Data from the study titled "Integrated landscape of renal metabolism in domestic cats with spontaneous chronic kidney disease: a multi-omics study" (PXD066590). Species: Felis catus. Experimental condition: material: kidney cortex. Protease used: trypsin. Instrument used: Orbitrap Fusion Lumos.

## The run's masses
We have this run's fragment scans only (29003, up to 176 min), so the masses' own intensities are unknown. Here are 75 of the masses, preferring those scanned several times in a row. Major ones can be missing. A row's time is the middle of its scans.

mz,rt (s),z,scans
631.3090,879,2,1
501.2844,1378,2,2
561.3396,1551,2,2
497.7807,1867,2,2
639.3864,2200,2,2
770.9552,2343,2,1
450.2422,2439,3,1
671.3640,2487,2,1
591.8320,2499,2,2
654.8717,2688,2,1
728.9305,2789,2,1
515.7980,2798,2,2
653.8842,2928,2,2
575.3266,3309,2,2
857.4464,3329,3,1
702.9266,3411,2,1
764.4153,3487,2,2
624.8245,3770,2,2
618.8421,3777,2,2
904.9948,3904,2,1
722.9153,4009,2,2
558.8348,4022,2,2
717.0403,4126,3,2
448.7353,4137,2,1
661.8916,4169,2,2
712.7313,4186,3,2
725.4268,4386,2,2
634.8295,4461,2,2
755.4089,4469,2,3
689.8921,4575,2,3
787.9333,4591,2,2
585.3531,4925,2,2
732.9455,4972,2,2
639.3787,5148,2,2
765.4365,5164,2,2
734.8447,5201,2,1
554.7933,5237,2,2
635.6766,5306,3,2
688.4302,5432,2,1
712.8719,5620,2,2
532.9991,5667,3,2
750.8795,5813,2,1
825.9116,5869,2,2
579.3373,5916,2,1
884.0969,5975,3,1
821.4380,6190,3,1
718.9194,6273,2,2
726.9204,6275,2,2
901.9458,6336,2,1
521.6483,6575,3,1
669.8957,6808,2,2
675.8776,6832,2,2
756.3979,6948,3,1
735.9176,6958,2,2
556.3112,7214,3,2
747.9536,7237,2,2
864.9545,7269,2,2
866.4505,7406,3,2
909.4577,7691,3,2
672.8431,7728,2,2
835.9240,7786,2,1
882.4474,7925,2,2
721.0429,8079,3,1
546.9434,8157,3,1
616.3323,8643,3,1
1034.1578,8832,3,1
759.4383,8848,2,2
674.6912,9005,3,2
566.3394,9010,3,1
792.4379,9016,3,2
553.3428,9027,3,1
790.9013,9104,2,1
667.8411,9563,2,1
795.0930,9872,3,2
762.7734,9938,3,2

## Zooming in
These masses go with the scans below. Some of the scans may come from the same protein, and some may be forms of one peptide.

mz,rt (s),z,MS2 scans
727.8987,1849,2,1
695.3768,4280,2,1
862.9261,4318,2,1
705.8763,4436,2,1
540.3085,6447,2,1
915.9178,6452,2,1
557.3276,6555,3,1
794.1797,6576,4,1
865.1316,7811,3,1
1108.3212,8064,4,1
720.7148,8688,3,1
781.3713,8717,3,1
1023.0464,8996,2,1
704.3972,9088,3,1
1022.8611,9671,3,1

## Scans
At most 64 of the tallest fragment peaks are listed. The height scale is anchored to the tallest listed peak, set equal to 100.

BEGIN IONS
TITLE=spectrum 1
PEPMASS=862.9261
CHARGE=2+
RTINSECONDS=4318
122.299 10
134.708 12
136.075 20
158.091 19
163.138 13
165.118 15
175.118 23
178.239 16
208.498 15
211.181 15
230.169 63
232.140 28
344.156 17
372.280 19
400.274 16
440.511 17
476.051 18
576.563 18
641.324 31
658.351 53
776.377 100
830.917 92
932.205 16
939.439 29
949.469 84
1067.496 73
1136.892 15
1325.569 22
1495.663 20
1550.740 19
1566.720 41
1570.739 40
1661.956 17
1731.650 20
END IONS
Suggested sequence: [TMT6plex]-GLC[Carbamidomethyl]TDYQPSLEGR (99%)
From: Vacuolar protein sorting-associated protein 11 homolog (VPS11, A0ABI7ZQN3)
Fragment annotation:
136.08 immonium Y
158.09 y1-NH3
175.12 y1
230.17 intact tag
232.14 y2
344.16 y3-NH3
372.28 a2
400.27 b2
641.32 y6-NH3
658.35 y6
776.38 b5
939.44 b6
949.47 y8
1067.50 b7
1325.57 y11
1550.74 b12

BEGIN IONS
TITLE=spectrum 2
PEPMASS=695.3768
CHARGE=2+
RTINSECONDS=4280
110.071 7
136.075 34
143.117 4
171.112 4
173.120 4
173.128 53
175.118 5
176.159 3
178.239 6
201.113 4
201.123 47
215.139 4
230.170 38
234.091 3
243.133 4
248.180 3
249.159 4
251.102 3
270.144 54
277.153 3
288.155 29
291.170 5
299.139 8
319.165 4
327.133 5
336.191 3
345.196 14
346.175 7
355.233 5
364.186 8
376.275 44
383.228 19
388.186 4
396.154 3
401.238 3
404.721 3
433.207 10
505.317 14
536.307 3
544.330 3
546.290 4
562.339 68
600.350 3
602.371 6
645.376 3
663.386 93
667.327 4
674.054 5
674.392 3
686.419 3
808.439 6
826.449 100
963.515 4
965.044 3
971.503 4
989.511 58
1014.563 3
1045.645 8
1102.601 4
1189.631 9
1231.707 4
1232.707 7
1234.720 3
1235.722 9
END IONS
Suggested sequence: SISLYYTGEK[TMT6plex] (99%)
From: Nucleolin (NCL, A0ABI7ZIZ4)
Fragment annotation:
136.08 immonium Y
173.13 a2
201.12 b2
230.17 intact tag
249.16 int. LY-CO
270.14 b3-H2O
277.15 int. LY
288.16 b3
299.14 int. YY-CO
327.13 int. YY
346.18 int. SLY-H2O
364.19 int. SLY
376.28 y1
383.23 b4-H2O
401.24 b4
404.72 y5-H2O^2
505.32 y2
544.33 y3-H2O
546.29 b5-H2O
562.34 y3
645.38 y4-H2O
663.39 y4
808.44 y5-H2O
826.45 y5
971.50 y6-H2O
989.51 y6
1102.60 y7
1189.63 y8

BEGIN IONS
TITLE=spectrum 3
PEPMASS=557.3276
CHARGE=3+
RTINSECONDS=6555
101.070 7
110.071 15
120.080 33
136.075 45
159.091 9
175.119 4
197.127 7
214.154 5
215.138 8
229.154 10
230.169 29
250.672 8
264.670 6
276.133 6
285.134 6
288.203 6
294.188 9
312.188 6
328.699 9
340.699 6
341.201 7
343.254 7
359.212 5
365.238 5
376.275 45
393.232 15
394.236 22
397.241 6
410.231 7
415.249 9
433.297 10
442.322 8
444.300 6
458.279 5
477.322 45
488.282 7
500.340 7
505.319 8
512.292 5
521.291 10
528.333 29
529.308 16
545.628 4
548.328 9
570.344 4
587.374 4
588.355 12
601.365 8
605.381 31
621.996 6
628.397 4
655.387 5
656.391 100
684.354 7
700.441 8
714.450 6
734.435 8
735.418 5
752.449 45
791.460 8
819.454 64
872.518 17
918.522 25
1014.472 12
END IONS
Suggested sequence: [TMT6plex]-QGIQYVFQTK[TMT6plex] (99%)
From: Alanine--glyoxylate aminotransferase (AGXT, P41689)
Fragment annotation:
101.07 immonium Q
120.08 immonium F
136.08 immonium Y
230.17 intact tag
276.13 int. FQ
294.19 y3-H2O^2
376.28 y1
397.24 b2-H2O
415.25 b2
477.32 y2
500.34 a3
528.33 b3
587.37 y3-H2O
588.36 y3-NH3
605.38 y3
628.40 a4
656.39 b4
734.44 y4-H2O
735.42 y4-NH3
752.45 y4
791.46 a5
819.45 b5
918.52 b6

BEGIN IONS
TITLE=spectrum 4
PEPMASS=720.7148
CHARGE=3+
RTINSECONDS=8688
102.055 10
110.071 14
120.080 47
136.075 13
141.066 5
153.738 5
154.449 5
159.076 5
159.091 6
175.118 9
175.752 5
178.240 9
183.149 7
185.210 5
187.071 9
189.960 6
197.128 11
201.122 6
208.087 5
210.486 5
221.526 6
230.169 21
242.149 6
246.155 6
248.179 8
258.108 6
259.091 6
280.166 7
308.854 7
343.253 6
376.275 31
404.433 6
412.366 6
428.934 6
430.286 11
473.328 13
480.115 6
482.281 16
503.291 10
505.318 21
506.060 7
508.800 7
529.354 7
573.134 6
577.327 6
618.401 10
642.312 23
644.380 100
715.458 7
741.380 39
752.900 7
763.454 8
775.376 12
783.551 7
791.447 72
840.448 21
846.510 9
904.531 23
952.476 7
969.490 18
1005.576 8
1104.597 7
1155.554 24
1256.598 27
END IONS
Suggested sequence: [TMT6plex]-SLVDFLTGEEVVC[Carbamidomethyl]HVAR (99%)
From: Large ribosomal subunit protein mL44 (MRPL44, A0ABI7ZJE9)
Fragment annotation:
102.06 immonium E
110.07 immonium H
120.08 immonium F
141.07 int. TG-H2O
159.08 int. TG
175.12 y1
187.07 int. GE
230.17 intact tag
246.16 y2
259.09 int. EE
430.29 b2
482.28 y4
529.35 b3
642.31 y5
644.38 b4
741.38 y6
763.45 a5
791.45 b5
840.45 y7
904.53 b6
969.49 y8
1005.58 b7
1155.55 y10
1256.60 y11

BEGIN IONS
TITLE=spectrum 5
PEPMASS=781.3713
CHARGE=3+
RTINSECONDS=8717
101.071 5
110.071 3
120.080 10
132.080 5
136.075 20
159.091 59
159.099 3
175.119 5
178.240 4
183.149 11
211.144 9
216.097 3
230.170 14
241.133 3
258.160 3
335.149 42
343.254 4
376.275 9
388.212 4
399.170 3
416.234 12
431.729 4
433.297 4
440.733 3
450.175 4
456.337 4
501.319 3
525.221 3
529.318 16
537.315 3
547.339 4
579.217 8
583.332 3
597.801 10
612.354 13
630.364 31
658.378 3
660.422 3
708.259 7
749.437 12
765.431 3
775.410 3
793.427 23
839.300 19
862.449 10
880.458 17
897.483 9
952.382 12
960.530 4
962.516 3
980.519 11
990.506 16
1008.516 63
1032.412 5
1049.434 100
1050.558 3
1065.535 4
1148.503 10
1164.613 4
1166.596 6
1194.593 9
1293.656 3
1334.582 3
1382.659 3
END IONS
Suggested sequence: [TMT6plex]-GEITYSQWVPLMEEDC[Carbamidomethyl]R (99%)
From: AB hydrolase-1 domain-containing protein (EPHX2, A0ABI7ZL20)
Fragment annotation:
101.07 immonium Q
136.08 immonium Y
159.09 immonium W
175.12 y1
183.15 int. PL-CO
211.14 int. PL
216.10 int. SQ
230.17 intact tag
335.15 y2
416.23 b2
450.18 y3
501.32 a3
525.22 y8^2
529.32 b3
579.22 y4
612.35 b4-H2O
630.36 b4
708.26 y5
765.43 a5
775.41 b5-H2O
793.43 b5
839.30 y6
862.45 b6-H2O
880.46 b6
952.38 y7
980.52 a7
990.51 b7-H2O
1008.52 b7
1032.41 y8-NH3
1049.43 y8
1148.50 y9
1166.60 a8
1194.59 b8
1293.66 b9
1334.58 y10

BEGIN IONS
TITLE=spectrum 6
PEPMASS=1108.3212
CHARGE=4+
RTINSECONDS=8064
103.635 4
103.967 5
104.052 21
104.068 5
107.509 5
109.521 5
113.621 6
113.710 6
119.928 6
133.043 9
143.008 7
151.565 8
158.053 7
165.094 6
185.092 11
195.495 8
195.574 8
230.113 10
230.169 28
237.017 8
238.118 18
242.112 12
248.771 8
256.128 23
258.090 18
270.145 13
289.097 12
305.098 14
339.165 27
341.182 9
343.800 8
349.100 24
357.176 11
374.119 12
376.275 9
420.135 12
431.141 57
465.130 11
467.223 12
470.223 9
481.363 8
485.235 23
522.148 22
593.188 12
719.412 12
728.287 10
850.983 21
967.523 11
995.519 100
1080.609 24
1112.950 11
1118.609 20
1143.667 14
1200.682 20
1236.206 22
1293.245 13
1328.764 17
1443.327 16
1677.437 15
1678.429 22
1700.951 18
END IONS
Suggested sequence: [Acetyl]-MMC[Carbamidomethyl]GAPSATQPATAETQAIADQVK[TMT6plex]PQLEEQENK[TMT6plex]K[TMT6plex] (90%)
From: Cystatin domain-containing protein (CSTB, A0ABI7XP06)
Fragment annotation:
104.05 immonium M
133.04 immonium C(cam)
230.17 intact tag
238.12 int. APS-H2O
256.13 int. APS
270.15 int. PAT
289.10 int. C[Carbamidomethyl]GA
305.10 b2
341.18 int. PATA
349.10 int. MC[Carbamidomethyl]G
357.18 int. PSAT
376.28 y1
420.14 int. MC[Carbamidomethyl]GA
465.13 b3
470.22 int. PATAE
485.24 int. PSATQ
522.15 b4
593.19 b5
850.98 y10^2
1118.61 y24^3
1200.68 y14^2
1236.21 y15^2
1677.44 y24^2
1700.95 y10

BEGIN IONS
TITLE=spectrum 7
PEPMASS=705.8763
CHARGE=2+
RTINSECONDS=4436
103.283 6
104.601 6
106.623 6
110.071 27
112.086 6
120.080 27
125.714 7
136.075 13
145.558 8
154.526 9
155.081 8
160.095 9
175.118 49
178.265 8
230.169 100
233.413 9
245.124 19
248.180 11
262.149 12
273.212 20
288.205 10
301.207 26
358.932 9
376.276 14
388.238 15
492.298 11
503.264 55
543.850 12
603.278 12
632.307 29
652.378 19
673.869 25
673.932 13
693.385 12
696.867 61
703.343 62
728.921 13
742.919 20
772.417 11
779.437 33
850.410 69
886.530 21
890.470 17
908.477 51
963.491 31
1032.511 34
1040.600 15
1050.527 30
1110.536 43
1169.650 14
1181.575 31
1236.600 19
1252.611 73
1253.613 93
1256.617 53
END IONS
Suggested sequence: [TMT6plex]-ASDEAFLSVSR (99%)
From: AB hydrolase-1 domain-containing protein (EPHX2, A0ABI7ZL20)
Fragment annotation:
112.09 immonium R-NH3
120.08 immonium F
175.12 y1
230.17 intact tag
245.12 y2-NH3
262.15 y2
273.21 a1
301.21 b1
388.24 b2
503.26 b3
632.31 b4
696.87 prec-H2O^2
703.34 b5
779.44 y7
850.41 b6
890.47 y8-H2O
908.48 y8
963.49 b7
1032.51 b8-H2O
1050.53 b8
1110.54 y10

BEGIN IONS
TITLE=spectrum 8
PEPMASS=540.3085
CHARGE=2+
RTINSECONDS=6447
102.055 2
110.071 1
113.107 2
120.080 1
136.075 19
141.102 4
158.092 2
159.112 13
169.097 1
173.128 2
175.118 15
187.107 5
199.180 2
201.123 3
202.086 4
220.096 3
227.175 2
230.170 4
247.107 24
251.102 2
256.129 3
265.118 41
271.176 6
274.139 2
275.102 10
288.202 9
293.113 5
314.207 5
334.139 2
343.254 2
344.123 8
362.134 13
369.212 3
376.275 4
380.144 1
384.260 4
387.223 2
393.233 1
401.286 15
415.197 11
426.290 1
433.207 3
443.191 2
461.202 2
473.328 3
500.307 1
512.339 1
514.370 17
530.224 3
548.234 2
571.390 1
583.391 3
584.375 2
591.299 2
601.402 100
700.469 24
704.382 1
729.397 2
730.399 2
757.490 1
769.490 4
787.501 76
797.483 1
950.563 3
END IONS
Suggested sequence: not identified

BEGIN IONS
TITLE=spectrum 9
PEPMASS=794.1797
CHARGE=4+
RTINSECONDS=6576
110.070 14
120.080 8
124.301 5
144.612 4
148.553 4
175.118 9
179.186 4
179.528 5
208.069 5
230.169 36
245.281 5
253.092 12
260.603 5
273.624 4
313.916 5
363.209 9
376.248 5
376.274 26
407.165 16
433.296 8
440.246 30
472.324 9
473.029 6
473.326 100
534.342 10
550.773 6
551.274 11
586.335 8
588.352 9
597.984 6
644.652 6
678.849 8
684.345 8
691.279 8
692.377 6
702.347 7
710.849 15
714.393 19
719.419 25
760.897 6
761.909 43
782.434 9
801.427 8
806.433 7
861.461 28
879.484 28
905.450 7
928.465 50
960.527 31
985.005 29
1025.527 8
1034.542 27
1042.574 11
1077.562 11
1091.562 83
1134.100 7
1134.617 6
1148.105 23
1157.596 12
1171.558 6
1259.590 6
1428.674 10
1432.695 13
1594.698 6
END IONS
Suggested sequence: [TMT6plex]-QGAESVLQN[Deamidated]GLRQEDLVNIPGHDPK[TMT6plex] (98%)
From: Solute carrier family 5 member 12 (SLC5A12, A0ABI7XJU8)
Fragment annotation:
110.07 immonium H
230.17 intact tag
253.09 int. HD
363.21 y4^2
376.27 y1
407.17 int. PGHD
440.25 y6^2
473.33 y2
588.35 y3
684.35 b5-H2O
782.43 y5
801.43 b6
806.43 b13^2
879.48 y6
928.47 b15^2
985.01 b16^2
1034.54 b17^2
1042.57 b8
1091.56 b18^2
1148.11 b19^2
1157.60 b9

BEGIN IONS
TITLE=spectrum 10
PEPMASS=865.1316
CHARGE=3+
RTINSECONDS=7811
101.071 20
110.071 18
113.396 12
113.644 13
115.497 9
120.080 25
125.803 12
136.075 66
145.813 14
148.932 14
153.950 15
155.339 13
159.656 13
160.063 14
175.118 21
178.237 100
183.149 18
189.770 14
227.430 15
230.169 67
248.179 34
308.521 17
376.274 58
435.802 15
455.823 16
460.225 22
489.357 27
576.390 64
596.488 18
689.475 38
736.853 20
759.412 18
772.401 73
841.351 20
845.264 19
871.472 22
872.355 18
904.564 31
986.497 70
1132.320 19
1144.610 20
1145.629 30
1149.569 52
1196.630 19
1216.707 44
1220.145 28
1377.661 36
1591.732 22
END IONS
Suggested sequence: [TMT6plex]-DDIAQVDYVEPSQNTISLK[TMT6plex] (99%)
From: Transcription elongation factor SPT5 (SUPT5H, A0ABI7X3F3)
Fragment annotation:
101.07 immonium Q
136.08 immonium Y
230.17 intact tag
376.27 y1
460.23 b2
489.36 y2
576.39 y3
689.48 y4
772.40 b5
871.47 b6
904.56 y6
986.50 b7
1149.57 b8
1216.71 y9
1377.66 b10

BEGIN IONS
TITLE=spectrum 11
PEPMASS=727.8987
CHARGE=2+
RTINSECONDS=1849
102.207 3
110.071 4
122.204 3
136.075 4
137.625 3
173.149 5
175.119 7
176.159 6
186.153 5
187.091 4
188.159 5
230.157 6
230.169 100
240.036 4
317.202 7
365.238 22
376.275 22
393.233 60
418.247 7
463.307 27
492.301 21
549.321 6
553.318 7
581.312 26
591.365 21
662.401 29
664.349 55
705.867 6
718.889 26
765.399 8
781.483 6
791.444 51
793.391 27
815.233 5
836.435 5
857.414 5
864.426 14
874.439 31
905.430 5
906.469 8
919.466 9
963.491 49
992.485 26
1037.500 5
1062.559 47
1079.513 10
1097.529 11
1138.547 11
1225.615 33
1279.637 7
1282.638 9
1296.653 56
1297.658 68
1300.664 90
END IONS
Suggested sequence: unassigned

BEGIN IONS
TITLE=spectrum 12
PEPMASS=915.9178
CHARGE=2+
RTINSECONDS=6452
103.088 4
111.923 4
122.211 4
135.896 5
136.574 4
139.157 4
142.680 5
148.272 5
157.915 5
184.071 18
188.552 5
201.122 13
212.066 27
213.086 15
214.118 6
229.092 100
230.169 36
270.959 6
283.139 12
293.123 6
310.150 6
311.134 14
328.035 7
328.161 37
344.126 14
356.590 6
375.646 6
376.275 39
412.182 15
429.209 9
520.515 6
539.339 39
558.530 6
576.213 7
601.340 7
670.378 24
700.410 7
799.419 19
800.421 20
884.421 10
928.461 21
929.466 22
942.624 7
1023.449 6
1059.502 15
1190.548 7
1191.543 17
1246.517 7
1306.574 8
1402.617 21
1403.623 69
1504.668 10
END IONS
Suggested sequence: NNVTPDMMEEMYK[TMT6plex] (99%)
From: Large ribosomal subunit protein uL18 (RPL5, A0ABI7XNL3)
Fragment annotation:
201.12 int. VT
212.07 b2-NH3
213.09 int. PD
214.12 int. NV
229.09 b2
230.17 intact tag
310.15 b3-H2O
311.13 b3-NH3
328.16 b3
344.13 int. PDM
376.28 y1
412.18 b4-NH3
429.21 b4
539.34 y2
670.38 y3
799.42 y4
928.46 y5
929.47 y5 M+1
1059.50 y6
1190.55 y7
1402.62 y9

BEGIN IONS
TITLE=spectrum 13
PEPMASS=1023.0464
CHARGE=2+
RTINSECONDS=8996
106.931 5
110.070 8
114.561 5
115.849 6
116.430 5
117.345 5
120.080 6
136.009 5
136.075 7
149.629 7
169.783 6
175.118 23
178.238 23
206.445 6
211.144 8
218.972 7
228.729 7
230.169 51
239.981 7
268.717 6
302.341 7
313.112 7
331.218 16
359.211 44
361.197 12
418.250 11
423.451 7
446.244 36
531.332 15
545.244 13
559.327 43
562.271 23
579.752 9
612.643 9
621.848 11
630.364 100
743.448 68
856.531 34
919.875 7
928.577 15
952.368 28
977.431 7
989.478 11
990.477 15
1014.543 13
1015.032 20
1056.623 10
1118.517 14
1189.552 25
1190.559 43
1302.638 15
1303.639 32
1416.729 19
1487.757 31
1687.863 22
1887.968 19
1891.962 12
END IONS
Suggested sequence: [TMT6plex]-ESLALIAEQGLENSWR (99%)
From: Alanine--glyoxylate aminotransferase (AGXT, P41689)
Fragment annotation:
175.12 y1
230.17 intact tag
331.22 a1
359.21 b1
361.20 y2
418.25 a2
446.24 b2
531.33 a3
545.24 y4-NH3
559.33 b3
562.27 y4
630.36 b4
743.45 b5
856.53 b6
989.48 y8
1118.52 y9
1189.55 y10
1302.64 y11

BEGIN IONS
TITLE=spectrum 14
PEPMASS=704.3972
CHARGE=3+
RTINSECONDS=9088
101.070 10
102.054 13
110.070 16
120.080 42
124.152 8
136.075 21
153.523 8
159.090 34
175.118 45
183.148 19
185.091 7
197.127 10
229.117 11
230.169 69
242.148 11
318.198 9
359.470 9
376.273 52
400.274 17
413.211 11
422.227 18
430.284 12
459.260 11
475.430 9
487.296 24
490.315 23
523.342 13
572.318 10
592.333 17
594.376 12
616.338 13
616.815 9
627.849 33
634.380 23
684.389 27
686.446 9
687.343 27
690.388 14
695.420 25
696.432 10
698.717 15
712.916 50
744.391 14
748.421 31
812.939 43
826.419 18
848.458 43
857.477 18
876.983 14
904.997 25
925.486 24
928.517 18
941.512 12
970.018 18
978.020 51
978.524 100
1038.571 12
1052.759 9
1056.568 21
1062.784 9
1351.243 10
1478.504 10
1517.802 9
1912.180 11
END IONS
Suggested sequence: [TMT6plex]-ENVDRVIQALQEALQR (99%)
From: Alanine--glyoxylate aminotransferase (AGXT, P41689)
Fragment annotation:
101.07 immonium Q
102.05 immonium E
175.12 y1
230.17 intact tag
242.15 int. IQ
422.23 b5^2
487.30 y4
572.32 b3
592.33 b8^2
616.34 y5
627.85 b9^2
684.39 b10^2
687.34 b4
698.72 prec-NH3^3
712.92 y12^2
744.39 y6
748.42 b11^2
812.94 b12^2
826.42 b5-NH3
848.46 b13^2
857.48 y7
876.98 y15^2
905.00 b14^2
925.49 b6-NH3
928.52 y8
1038.57 b7-NH3
1056.57 y9

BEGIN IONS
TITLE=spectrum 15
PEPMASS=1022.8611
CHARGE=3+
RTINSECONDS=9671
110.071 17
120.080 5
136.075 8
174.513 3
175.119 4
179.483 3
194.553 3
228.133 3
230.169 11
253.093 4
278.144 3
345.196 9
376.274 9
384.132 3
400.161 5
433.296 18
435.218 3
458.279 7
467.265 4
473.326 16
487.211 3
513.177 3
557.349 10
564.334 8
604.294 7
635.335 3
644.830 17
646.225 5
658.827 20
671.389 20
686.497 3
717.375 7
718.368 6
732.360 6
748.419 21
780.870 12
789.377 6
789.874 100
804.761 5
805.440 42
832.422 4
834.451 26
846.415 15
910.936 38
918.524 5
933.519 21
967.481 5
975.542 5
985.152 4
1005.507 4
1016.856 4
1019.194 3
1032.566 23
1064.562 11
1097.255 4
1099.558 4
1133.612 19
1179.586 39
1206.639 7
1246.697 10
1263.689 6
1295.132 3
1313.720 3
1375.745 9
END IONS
Suggested sequence: [TMT6plex]-DIVNYVMDHFDIEITGGLGPSMGK[TMT6plex] (99%)
From: Alanine--glyoxylate aminotransferase (AGXT, P41689)
Fragment annotation:
110.07 immonium H
120.08 immonium F
136.08 immonium Y
228.13 int. GGL
230.17 intact tag
253.09 int. DH
345.20 b1
376.27 y1
384.13 int. MDH
400.16 int. DHF
433.30 y2
458.28 b2
557.35 b3
564.33 y3
658.83 b9^2
671.39 b4
732.36 b10^2
748.42 y5
780.87 b11-H2O^2
789.87 b11^2
805.44 y6
834.45 b5
846.42 b12^2
910.94 b13^2
918.52 y7
933.52 b6
967.48 b14^2
975.54 y8
1016.86 prec-H2O^3
1032.57 y9
1064.56 b7
1133.61 y10
1179.59 b8
1246.70 y11
1375.75 y12

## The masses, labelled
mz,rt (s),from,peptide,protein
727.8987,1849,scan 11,unlabelled,-
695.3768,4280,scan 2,SISLYYTGEK[TMT6plex],NCL
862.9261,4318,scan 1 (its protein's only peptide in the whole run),[TMT6plex]-GLC[Carbamidomethyl]TDYQPSLEGR,VPS11 (rests on one peptide)
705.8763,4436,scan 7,[TMT6plex]-ASDEAFLSVSR,EPHX2
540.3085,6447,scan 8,unlabelled,-
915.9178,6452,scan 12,NNVTPDMMEEMYK[TMT6plex],RPL5
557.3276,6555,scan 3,[TMT6plex]-QGIQYVFQTK[TMT6plex],AGXT
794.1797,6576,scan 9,[TMT6plex]-QGAESVLQN[Deamidated]GLRQEDLVNIPGHDPK[TMT6plex],SLC5A12
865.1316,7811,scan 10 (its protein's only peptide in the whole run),[TMT6plex]-DDIAQVDYVEPSQNTISLK[TMT6plex],SUPT5H (rests on one peptide)
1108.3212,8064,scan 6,[Acetyl]-MMC[Carbamidomethyl]GAPSATQPATAETQAIADQVK[TMT6plex]PQLEEQENK[TMT6plex]K[TMT6plex],CSTB
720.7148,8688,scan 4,[TMT6plex]-SLVDFLTGEEVVC[Carbamidomethyl]HVAR,MRPL44
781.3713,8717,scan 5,[TMT6plex]-GEITYSQWVPLMEEDC[Carbamidomethyl]R,EPHX2
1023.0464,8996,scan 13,[TMT6plex]-ESLALIAEQGLENSWR,AGXT
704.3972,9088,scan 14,[TMT6plex]-ENVDRVIQALQEALQR,AGXT
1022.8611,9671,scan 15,[TMT6plex]-DIVNYVMDHFDIEITGGLGPSMGK[TMT6plex],AGXT

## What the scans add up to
- Scans 3, 13, 14 and 15: 4 peptides of Alanine--glyoxylate aminotransferase (AGXT, P41689). These scans cover residues 84-93, 296-311, 356-379 and 393-408 of its 414 residues.
- Scans 5 and 7: 2 peptides of AB hydrolase-1 domain-containing protein (EPHX2, A0ABI7ZL20). These scans cover residues 56-72 and 410-420 of its 554 residues.